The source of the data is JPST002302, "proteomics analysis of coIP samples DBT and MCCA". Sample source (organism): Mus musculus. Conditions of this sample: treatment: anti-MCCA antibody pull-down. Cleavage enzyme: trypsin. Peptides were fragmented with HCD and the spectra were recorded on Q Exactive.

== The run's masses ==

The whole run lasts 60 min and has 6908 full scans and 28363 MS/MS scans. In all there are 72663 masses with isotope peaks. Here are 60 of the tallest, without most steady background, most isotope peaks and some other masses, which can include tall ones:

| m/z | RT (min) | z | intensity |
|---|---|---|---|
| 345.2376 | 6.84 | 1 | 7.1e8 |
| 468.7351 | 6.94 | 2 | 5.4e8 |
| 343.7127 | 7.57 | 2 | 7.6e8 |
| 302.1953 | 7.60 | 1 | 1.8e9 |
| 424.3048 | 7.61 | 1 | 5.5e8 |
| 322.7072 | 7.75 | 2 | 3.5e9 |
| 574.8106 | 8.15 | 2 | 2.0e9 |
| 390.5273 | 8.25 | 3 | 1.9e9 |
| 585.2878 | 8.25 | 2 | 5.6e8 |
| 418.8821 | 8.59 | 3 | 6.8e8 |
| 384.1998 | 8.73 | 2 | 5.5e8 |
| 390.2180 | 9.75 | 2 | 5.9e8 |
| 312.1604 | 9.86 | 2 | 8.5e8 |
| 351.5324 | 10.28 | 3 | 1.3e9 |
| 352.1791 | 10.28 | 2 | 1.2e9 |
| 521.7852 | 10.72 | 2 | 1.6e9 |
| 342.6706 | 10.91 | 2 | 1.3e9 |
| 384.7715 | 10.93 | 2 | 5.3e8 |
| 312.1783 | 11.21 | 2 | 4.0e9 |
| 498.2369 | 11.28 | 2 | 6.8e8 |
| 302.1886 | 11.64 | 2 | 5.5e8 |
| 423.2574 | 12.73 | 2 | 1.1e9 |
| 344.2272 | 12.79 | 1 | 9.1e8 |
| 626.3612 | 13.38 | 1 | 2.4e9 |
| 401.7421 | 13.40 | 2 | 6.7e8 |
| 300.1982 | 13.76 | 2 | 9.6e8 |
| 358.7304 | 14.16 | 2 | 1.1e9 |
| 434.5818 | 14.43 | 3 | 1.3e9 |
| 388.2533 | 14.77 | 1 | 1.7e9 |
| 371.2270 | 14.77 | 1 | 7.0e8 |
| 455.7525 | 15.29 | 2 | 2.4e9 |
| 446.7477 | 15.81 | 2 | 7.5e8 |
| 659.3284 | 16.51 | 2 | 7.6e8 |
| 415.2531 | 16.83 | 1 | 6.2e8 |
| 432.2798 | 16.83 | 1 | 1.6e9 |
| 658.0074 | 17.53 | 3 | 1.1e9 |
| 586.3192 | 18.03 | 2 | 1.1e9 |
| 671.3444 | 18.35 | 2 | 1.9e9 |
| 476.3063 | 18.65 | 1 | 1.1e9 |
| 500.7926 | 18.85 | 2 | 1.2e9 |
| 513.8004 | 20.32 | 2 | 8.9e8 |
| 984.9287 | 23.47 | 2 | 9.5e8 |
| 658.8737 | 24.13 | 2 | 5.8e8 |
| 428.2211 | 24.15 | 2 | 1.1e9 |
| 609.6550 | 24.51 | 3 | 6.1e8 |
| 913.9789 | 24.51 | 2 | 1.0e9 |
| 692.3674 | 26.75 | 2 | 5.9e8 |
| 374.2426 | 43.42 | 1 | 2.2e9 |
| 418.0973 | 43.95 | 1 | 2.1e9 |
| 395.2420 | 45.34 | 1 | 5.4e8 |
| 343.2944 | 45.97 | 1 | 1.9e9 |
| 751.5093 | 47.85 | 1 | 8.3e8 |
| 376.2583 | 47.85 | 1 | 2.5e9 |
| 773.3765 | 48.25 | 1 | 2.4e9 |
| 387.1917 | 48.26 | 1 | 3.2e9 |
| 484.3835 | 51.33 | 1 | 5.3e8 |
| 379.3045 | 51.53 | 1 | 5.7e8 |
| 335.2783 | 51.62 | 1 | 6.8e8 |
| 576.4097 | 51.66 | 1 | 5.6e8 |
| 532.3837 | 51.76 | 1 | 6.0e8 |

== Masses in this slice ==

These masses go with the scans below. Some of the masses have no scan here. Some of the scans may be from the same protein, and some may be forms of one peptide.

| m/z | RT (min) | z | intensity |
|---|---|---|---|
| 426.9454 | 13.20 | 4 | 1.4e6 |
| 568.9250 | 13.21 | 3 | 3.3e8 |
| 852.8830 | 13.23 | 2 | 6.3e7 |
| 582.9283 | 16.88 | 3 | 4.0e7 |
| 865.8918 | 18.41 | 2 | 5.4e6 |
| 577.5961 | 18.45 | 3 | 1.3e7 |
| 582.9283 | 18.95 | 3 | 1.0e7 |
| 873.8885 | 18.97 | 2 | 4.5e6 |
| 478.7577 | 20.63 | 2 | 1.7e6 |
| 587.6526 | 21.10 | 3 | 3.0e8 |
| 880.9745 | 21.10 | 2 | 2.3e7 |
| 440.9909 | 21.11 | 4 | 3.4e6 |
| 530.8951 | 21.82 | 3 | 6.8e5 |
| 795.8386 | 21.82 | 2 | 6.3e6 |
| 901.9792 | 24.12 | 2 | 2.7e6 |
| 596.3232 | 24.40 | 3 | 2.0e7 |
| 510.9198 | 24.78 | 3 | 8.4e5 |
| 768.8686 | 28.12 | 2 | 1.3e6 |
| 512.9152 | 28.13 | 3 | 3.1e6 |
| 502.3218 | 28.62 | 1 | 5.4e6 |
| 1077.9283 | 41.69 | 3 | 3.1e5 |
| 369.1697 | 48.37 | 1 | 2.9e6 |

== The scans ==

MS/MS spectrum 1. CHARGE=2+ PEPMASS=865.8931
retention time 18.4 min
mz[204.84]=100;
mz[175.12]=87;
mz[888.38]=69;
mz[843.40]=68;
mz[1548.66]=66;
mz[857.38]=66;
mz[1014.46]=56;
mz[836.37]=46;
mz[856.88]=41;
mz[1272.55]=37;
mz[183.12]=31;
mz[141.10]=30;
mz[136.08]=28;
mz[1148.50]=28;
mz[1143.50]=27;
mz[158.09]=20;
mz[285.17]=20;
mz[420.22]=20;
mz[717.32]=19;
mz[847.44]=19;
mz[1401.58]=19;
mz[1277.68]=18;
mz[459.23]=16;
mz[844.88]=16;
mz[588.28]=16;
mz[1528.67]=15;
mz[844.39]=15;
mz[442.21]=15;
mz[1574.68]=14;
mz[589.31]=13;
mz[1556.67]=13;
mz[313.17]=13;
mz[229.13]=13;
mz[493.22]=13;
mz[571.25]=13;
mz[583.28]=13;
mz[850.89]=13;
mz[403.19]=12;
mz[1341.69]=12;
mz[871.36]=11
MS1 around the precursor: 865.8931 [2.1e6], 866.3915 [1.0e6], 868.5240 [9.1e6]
Assigned peaks: imm. Y at 136.08 | y1-NH3 at 158.09 | y1 at 175.12 | b1 at 183.12 | y2-NH3 at 229.13 | b2-NH3 at 313.17 | y4-NH3 at 403.19 | y4 at 420.22 | b3-NH3 at 442.21 | b3 at 459.23 | b8++ at 493.22 | b4-NH3 at 571.25 | y5 at 583.28 | b4 at 588.28 | b5 at 717.32 | y7 at 843.40 | p-H2O++ at 856.88 | p-NH3++ at 857.38 | b7-NH3 at 871.36 | b7 at 888.38 | y9 at 1014.46 | y10 at 1143.50 | b9 at 1148.50 | y11 at 1272.55 | y12 at 1401.58 | a13 at 1528.67 | y13 at 1548.66 | b13 at 1556.67
Best match: (+26)-RFEEEGNPYYSSAR
How sure: fairly high

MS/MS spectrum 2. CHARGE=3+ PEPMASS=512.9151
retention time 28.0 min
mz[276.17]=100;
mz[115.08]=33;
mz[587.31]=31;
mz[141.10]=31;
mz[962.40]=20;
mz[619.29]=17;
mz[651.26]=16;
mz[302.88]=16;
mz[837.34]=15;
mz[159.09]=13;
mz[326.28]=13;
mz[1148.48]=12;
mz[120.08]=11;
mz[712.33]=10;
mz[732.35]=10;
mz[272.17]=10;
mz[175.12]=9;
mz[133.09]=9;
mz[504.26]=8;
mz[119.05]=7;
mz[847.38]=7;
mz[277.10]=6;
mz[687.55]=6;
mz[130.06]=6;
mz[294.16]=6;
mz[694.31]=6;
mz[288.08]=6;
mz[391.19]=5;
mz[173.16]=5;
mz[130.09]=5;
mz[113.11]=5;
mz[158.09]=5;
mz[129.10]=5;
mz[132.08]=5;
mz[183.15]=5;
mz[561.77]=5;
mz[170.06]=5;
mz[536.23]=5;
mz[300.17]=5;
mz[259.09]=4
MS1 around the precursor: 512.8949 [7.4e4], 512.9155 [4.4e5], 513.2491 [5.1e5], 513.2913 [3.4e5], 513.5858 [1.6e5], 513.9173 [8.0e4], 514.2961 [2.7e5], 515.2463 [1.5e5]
Assigned peaks: y1-NH3 at 158.09 | imm. W at 159.09 | y1 at 175.12 | a2 at 272.17 | y2 at 276.17 | DDG internal at 288.08 | y5++ at 294.16 | b2 at 300.17 | y3 at 391.19 | y9++ at 504.26 | y10++ at 561.77 | y5 at 587.31 | y11++ at 619.29 | y12++ at 712.33
Best match: LWDDGIIDPVDTR, carrying a sodium ion in place of a proton (+21.982 Da) at an undetermined site
How sure: fairly high

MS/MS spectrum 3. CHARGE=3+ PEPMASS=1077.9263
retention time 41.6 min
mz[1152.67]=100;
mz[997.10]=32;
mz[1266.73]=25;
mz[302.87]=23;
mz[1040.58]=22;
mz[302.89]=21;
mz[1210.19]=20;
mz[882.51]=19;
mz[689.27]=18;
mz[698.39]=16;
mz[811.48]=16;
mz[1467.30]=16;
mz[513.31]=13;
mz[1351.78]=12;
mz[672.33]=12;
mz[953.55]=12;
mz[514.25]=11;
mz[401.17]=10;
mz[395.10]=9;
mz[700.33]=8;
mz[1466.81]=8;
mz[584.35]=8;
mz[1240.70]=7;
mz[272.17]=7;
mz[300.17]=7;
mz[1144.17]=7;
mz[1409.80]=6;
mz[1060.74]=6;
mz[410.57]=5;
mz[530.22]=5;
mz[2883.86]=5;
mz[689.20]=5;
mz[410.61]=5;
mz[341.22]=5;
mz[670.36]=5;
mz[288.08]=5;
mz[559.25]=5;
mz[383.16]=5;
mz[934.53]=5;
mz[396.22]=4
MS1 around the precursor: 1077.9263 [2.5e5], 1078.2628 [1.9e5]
Compared with scan 2, this peptide measures about 1695.03 Da heavier. Recurring here: that scan's b2. Moved by the same mass, divided by the ion's charge: scan 2's y9++ to 1351.78 (y26++ here), y11++ to 1466.81 (y28++ here).
Assigned peaks: a2 at 272.17 | DDG internal at 288.08 | b2 at 300.17 | DDGI internal at 401.17 | y4 at 513.31 | b4 at 530.22 | y5 at 584.35 | a6 at 672.33 | y6 at 698.39 | b6 at 700.33 | y7 at 811.48 | y8 at 882.51 | y9 at 953.55 | y19++ at 997.10 | y10 at 1040.58 | y22-NH3++ at 1144.17 | y22++ at 1152.67 | y23++ at 1210.19 | y12 at 1240.70 | y24++ at 1266.73 | y26++ at 1351.78 | y28++ at 1466.81 | y28++ M+1 at 1467.30
Best match: LWDDGIIDPVDTRLVLGLSLSAALNAPIQR
How sure: fairly high

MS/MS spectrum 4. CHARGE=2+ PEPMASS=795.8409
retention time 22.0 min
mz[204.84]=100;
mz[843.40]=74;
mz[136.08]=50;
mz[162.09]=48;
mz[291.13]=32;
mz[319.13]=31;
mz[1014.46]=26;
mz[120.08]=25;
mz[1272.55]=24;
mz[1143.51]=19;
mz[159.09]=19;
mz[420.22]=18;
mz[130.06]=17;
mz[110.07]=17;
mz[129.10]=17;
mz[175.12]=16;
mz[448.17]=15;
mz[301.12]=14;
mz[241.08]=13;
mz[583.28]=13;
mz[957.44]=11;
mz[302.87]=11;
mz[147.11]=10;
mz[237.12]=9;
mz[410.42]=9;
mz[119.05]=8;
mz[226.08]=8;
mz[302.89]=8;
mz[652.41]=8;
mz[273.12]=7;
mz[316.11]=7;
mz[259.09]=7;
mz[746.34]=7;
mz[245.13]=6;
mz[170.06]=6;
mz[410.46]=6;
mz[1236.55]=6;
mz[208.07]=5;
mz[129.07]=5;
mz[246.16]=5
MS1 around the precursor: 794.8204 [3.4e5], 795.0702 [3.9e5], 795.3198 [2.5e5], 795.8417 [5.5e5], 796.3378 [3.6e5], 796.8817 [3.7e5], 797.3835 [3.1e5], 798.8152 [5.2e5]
Relative to scan 1, the neutral mass is about 140.10 Da lighter. Shared peaks include scan 1's y1, y4, y5, y7, y9, y10 and y11. Moved by the same mass: that scan's b3 to 319.13 (b2 here), b4 to 448.17 (b3 here).
Assigned peaks: imm. F at 120.08 | imm. Y at 136.08 | a1 at 162.09 | y1 at 175.12 | EE-H2O internal at 241.08 | y2 at 246.16 | EE internal at 259.09 | a2 at 291.13 | b2-H2O at 301.12 | EEG internal at 316.11 | b2 at 319.13 | y4 at 420.22 | b3 at 448.17 | y5 at 583.28 | y6 at 746.34 | y7 at 843.40 | y8 at 957.44 | y9 at 1014.46 | y10 at 1143.51 | y11 at 1272.55
Best match: (ac)-FEEEGNPYYSSAR
How sure: fairly high

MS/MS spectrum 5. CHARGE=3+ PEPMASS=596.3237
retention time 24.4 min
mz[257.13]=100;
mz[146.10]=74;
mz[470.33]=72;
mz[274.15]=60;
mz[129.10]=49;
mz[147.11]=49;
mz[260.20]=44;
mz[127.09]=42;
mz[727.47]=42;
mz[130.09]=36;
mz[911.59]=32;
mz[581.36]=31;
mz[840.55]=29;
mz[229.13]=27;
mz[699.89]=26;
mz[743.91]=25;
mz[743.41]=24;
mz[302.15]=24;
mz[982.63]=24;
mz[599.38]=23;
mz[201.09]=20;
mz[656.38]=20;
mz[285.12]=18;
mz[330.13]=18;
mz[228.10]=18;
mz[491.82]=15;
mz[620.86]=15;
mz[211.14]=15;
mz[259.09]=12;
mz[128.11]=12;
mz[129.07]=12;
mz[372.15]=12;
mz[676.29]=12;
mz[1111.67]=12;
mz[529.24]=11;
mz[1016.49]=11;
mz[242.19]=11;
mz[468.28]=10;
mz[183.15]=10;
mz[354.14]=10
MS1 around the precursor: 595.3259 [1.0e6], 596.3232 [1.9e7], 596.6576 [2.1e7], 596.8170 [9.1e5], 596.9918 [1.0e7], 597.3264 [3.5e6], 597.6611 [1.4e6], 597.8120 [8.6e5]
Assigned peaks: a1 at 127.09 | y1-H2O at 129.10 | y1-NH3 at 130.09 | y1 at 147.11 | PI-CO internal at 183.15 | AE internal at 201.09 | PI internal at 211.14 | y2-H2O at 242.19 | EE internal at 259.09 | y2 at 260.20 | a2 at 274.15 | b2-NH3 at 285.12 | b2 at 302.15 | AEE internal at 330.13 | b3-NH3 at 372.15 | LKEP internal at 468.28 | y4 at 470.33 | y9++ at 491.82 | b5-H2O at 529.24 | y5-H2O at 581.36 | y5 at 599.38 | y11++ at 620.86 | y12++ at 656.38 | b6 at 676.29 | y13++ at 699.89 | y6 at 727.47 | y14++ at 743.41 | y14++ M+1 at 743.91 | y7 at 840.55 | y8 at 911.59 | y9 at 982.63 | y10 at 1111.67
Best match: (+26)-QFSSAEEAALKEPIIK
How sure: medium

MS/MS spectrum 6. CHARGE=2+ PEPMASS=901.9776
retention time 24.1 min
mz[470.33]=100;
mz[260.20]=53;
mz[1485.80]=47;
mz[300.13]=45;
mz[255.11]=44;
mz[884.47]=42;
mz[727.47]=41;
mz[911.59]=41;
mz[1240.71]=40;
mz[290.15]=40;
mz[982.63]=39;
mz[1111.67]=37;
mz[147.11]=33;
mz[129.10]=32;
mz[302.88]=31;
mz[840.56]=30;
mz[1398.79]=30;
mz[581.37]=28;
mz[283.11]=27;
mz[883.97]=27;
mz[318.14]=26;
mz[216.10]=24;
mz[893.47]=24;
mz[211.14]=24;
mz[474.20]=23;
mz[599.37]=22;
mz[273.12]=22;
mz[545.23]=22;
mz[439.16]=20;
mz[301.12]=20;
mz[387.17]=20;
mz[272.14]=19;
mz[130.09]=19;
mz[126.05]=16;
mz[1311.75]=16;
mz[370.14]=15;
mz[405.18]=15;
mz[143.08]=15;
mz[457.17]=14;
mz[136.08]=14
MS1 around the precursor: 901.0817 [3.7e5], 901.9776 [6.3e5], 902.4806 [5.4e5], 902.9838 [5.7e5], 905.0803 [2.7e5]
Assigned peaks: y1-H2O at 129.10 | y1-NH3 at 130.09 | a1 at 143.08 | y1 at 147.11 | PI internal at 211.14 | y2 at 260.20 | a2 at 290.15 | b2-H2O at 300.13 | b2-NH3 at 301.12 | b2 at 318.14 | b3-H2O at 387.17 | b3 at 405.18 | y4 at 470.33 | b4-H2O at 474.20 | b5-H2O at 545.23 | y5-H2O at 581.37 | y5 at 599.37 | y6 at 727.47 | y7 at 840.56 | p-NH3++ at 893.47 | y8 at 911.59 | y9 at 982.63 | y10 at 1111.67 | y11 at 1240.71 | y12 at 1311.75 | y13 at 1398.79 | y14 at 1485.80
Best match: (ac)-QFSSAEEAALKEPIIK
How sure: low

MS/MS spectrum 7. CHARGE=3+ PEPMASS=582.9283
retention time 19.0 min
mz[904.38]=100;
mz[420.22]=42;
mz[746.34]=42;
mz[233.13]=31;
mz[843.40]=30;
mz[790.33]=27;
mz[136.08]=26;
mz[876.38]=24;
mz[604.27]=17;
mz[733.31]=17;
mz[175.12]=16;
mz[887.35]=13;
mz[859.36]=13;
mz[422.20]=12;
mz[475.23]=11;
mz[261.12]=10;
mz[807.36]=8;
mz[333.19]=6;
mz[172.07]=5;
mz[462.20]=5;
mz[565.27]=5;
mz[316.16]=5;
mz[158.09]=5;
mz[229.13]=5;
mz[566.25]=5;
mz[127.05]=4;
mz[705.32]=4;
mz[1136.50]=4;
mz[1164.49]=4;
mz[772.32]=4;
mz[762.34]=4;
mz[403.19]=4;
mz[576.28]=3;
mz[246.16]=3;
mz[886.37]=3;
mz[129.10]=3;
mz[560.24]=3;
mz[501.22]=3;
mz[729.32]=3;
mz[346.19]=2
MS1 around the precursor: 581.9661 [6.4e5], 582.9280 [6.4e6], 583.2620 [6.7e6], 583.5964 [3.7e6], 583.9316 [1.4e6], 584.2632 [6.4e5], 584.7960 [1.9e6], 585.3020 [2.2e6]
Compared with scan 4, the neutral mass is about 156.10 Da heavier. Shared peaks include that scan's y1, y2, y4, y6 and y7. Shifted by that mass: that scan's b2 to 475.23 (b3 here), b3 to 604.27 (b4 here).
Assigned peaks: imm. Y at 136.08 | y1-NH3 at 158.09 | GN internal at 172.07 | y1 at 175.12 | y2-NH3 at 229.13 | PY-CO internal at 233.13 | y2 at 246.16 | PY internal at 261.12 | y3-NH3 at 316.16 | y3 at 333.19 | b2 at 346.19 | y4-NH3 at 403.19 | y4 at 420.22 | y7++ at 422.20 | b3 at 475.23 | b8++ at 501.22 | y5-H2O at 565.27 | y5-NH3 at 566.25 | a4 at 576.28 | b4 at 604.27 | a5 at 705.32 | y6-NH3 at 729.32 | b5 at 733.31 | y6 at 746.34 | a6 at 762.34 | b6-H2O at 772.32 | b6 at 790.33 | y7 at 843.40 | a7 at 876.38 | b7-H2O at 886.37 | b7-NH3 at 887.35 | b7 at 904.38 | a9 at 1136.50 | b9 at 1164.49
Best match: (ac)-RFEEEGNPYYSSAR
How sure: fairly high

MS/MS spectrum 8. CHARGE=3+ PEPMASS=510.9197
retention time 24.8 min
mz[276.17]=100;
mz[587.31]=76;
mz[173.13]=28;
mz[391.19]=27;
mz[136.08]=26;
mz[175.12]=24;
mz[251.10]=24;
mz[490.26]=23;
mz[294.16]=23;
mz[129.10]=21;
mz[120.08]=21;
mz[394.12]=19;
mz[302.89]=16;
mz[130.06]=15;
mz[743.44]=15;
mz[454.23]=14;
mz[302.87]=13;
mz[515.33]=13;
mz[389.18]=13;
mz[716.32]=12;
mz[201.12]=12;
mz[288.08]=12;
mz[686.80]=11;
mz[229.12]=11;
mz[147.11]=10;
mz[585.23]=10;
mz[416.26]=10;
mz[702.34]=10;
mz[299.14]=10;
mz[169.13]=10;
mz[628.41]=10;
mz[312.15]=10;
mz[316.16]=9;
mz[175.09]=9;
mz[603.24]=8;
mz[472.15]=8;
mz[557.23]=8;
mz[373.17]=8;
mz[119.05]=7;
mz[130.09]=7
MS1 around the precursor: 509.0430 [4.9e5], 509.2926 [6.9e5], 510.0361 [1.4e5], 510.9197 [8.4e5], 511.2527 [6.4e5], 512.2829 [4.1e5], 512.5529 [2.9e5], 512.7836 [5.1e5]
Against scan 2, this peptide measures about 5.99 Da lighter. The peaks in common include that scan's y1, y2, y3, y5 and y5++.
Assigned peaks: y1 at 175.12 | ID-CO internal at 201.12 | ID internal at 229.12 | y2 at 276.17 | DDG internal at 288.08 | y5++ at 294.16 | DPV internal at 312.15 | b2 at 316.16 | y3 at 391.19 | y4 at 490.26 | b5-H2O at 585.23 | y5 at 587.31 | b5 at 603.24 | y6 at 702.34 | b6 at 716.32
Best match: LW(ox)DDGIIDPVDTR
How sure: medium

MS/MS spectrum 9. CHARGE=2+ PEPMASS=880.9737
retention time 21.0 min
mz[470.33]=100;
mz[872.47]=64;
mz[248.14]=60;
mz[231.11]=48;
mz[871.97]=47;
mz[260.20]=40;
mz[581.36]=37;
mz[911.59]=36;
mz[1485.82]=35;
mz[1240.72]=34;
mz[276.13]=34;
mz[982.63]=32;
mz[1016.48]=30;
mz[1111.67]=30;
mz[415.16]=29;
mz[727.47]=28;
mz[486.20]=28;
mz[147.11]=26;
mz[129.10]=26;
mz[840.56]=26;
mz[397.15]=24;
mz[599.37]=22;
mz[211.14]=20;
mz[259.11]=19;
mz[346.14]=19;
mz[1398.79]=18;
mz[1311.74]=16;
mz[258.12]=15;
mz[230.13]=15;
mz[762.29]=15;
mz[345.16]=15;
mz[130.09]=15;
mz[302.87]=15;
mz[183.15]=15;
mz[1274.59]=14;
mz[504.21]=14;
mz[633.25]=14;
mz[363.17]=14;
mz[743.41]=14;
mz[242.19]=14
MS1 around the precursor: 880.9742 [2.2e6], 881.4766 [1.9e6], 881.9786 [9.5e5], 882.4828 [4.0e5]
Assigned peaks: y1-H2O at 129.10 | y1-NH3 at 130.09 | y1 at 147.11 | PI-CO internal at 183.15 | PI internal at 211.14 | y2-H2O at 242.19 | a2 at 248.14 | b2-H2O at 258.12 | b2-NH3 at 259.11 | y2 at 260.20 | b2 at 276.13 | b3-H2O at 345.16 | b3-NH3 at 346.14 | b3 at 363.17 | y4 at 470.33 | b5-NH3 at 504.21 | y5-H2O at 581.36 | y5 at 599.37 | b6-NH3 at 633.25 | y6 at 727.47 | y14++ at 743.41 | b7-NH3 at 762.29 | y7 at 840.56 | p-H2O++ at 871.97 | p-NH3++ at 872.47 | y8 at 911.59 | y9 at 982.63 | y10 at 1111.67 | y11 at 1240.72 | b12-NH3 at 1274.59 | y12 at 1311.74 | y13 at 1398.79 | y14 at 1485.82
Best match: QFSSAEEAALKEPIIK
How sure: high

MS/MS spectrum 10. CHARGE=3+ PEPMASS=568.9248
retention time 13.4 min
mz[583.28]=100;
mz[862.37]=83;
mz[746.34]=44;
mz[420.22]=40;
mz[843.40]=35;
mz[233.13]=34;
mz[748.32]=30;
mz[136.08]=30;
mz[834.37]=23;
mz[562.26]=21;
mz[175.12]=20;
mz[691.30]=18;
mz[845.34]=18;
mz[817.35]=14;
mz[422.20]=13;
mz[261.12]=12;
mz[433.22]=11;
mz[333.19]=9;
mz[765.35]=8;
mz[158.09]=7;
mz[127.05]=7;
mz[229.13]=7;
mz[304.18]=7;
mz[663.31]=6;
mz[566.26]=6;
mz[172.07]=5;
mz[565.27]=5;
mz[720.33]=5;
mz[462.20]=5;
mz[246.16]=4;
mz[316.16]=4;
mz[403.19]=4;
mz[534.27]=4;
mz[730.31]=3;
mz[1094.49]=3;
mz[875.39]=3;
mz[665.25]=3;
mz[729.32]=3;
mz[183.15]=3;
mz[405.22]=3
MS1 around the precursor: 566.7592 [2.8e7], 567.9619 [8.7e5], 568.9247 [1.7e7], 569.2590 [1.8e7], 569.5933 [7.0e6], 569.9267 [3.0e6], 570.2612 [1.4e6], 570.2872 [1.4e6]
Compared with scan 1, the neutral mass is about 26.02 Da lighter. The peaks in common include that scan's y1, y4, y5 and y7. Moved by the same mass: scan 1's b3 to 433.22, b4 to 562.26, b5 to 691.30, b7 to 862.37.
Assigned peaks: imm. Y at 136.08 | y1-NH3 at 158.09 | GN internal at 172.07 | y1 at 175.12 | y2-NH3 at 229.13 | PY-CO internal at 233.13 | y2 at 246.16 | PY internal at 261.12 | b2 at 304.18 | y3-NH3 at 316.16 | y3 at 333.19 | y4-NH3 at 403.19 | a3 at 405.22 | y4 at 420.22 | y7++ at 422.20 | b3 at 433.22 | a4 at 534.27 | b4 at 562.26 | y5-H2O at 565.27 | y5-NH3 at 566.26 | y5 at 583.28 | a5 at 663.31 | b5 at 691.30 | a6 at 720.33 | y6-NH3 at 729.32 | b12++ at 730.31 | y6 at 746.34 | b6 at 748.32 | a7 at 834.37 | y7 at 843.40 | b7-NH3 at 845.34 | b7 at 862.37
Best match: RFEEEGNPYYSSAR
How sure: high

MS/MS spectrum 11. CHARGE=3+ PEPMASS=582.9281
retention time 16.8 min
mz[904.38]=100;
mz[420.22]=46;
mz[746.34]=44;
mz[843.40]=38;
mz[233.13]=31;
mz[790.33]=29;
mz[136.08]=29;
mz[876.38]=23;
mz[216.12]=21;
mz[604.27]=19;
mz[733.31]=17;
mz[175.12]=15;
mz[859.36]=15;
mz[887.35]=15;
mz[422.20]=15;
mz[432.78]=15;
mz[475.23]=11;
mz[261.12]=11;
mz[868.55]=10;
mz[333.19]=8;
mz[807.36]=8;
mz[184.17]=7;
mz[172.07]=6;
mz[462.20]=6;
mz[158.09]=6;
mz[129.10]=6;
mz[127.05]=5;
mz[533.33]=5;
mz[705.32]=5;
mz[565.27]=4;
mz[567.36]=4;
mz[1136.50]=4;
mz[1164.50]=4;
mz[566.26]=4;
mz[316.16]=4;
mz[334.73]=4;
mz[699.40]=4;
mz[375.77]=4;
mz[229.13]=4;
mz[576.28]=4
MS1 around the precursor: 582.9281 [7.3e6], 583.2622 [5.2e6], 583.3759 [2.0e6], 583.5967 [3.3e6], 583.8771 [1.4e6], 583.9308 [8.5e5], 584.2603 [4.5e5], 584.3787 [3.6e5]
The same precursor as scan 7, but 2 min earlier. The peaks in common include scan 7's b7, b9, y1, y3, y4, y6, y7 and y7++.
Assigned peaks: imm. Y at 136.08 | y1-NH3 at 158.09 | GN internal at 172.07 | y1 at 175.12 | y2-NH3 at 229.13 | PY-CO internal at 233.13 | PY internal at 261.12 | y3-NH3 at 316.16 | y3 at 333.19 | y4 at 420.22 | y7++ at 422.20 | b3 at 475.23 | y5-H2O at 565.27 | y5-NH3 at 566.26 | a4 at 576.28 | b4 at 604.27 | a5 at 705.32 | b5 at 733.31 | y6 at 746.34 | b6 at 790.33 | y7 at 843.40 | a7 at 876.38 | b7-NH3 at 887.35 | b7 at 904.38 | a9 at 1136.50 | b9 at 1164.50
Best match: (ac)-RFEEEGNPYYSSAR
How sure: medium

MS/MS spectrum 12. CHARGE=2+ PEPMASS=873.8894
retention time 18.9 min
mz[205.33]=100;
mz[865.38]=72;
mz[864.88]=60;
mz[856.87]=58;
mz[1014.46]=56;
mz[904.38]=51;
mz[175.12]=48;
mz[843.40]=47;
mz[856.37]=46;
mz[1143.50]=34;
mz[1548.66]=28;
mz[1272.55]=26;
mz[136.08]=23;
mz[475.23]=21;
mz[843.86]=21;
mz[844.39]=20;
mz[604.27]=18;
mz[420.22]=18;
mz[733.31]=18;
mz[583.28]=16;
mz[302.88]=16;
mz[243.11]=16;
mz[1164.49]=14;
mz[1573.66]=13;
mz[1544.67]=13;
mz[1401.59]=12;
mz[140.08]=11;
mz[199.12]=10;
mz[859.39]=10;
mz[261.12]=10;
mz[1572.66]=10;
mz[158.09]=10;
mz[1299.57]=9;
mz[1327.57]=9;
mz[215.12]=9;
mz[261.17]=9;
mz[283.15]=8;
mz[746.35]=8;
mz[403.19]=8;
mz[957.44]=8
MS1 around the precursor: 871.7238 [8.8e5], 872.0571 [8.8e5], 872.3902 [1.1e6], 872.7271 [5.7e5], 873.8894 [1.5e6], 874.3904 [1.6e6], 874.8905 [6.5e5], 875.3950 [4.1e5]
Same neutral mass as scan 7, in a different charge state and at about the same time. Shared peaks include scan 7's b4, b5, b7, b9, y1, y4, y6 and y7.
Assigned peaks: imm. Y at 136.08 | y1-NH3 at 158.09 | y1 at 175.12 | b1 at 199.12 | PY internal at 261.12 | y4-NH3 at 403.19 | y4 at 420.22 | b3 at 475.23 | y5 at 583.28 | b4 at 604.27 | b5 at 733.31 | y6 at 746.35 | y7 at 843.40 | p-H2O++ at 864.88 | p-NH3++ at 865.38 | b7 at 904.38 | y8 at 957.44 | y9 at 1014.46 | y10 at 1143.50 | b9 at 1164.49 | y11 at 1272.55 | a10 at 1299.57 | b10 at 1327.57 | y12 at 1401.59 | a13 at 1544.67 | y13 at 1548.66 | b13 at 1572.66 | b13 M+1 at 1573.66
Best match: (ac)-RFEEEGNPYYSSAR
How sure: fairly high

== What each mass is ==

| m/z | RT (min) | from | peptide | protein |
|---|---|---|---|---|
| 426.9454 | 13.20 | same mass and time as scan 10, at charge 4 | RFEEEGNPYYSSAR | Mccc2 |
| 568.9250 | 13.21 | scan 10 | RFEEEGNPYYSSAR | Mccc2 |
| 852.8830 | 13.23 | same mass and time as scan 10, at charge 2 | RFEEEGNPYYSSAR | Mccc2 |
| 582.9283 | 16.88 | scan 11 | (ac)-RFEEEGNPYYSSAR (uncertain) | Mccc2, if the peptide is right |
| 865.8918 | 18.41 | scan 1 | (+26)-RFEEEGNPYYSSAR | Mccc2 |
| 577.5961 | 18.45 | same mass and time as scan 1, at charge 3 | (+26)-RFEEEGNPYYSSAR | Mccc2 |
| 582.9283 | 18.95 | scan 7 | (ac)-RFEEEGNPYYSSAR | Mccc2 |
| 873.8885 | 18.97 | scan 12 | (ac)-RFEEEGNPYYSSAR | Mccc2 |
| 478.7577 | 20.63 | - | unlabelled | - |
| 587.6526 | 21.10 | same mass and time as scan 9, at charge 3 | QFSSAEEAALKEPIIK | Mccc2 |
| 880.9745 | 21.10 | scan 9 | QFSSAEEAALKEPIIK | Mccc2 |
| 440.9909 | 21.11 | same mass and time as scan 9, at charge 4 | QFSSAEEAALKEPIIK | Mccc2 |
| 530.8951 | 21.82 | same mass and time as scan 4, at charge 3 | (ac)-FEEEGNPYYSSAR | Mccc2 |
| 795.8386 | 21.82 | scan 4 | (ac)-FEEEGNPYYSSAR | Mccc2 |
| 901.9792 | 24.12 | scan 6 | (ac)-QFSSAEEAALKEPIIK (uncertain) | Mccc2, if the peptide is right |
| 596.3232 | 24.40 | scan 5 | (+26)-QFSSAEEAALKEPIIK (uncertain) | Mccc2, if the peptide is right |
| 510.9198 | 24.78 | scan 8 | LW(ox)DDGIIDPVDTR (uncertain) | Mccc2, if the peptide is right |
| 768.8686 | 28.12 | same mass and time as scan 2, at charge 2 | LWDDGIIDPVDTR plus a sodium ion in place of a proton (+21.982 Da), site not determined | Mccc2 |
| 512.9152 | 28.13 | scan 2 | LWDDGIIDPVDTR and a sodium ion in place of a proton (+21.982 Da), position not fixed by the fragments | Mccc2 |
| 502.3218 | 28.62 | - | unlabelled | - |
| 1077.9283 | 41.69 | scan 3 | LWDDGIIDPVDTRLVLGLSLSAALNAPIQR | Mccc2 |
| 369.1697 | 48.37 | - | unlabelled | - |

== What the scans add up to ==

- Scans 1, 2, 3, 4, 7, 9, 10 and 12: 5 peptides of Methylcrotonoyl-CoA carboxylase beta chain, mitochondrial (Mccc2, Q3ULD5). These scans cover residues 496-555 of its 563 residues. Scans 5, 6, 8 and 11 may belong here too.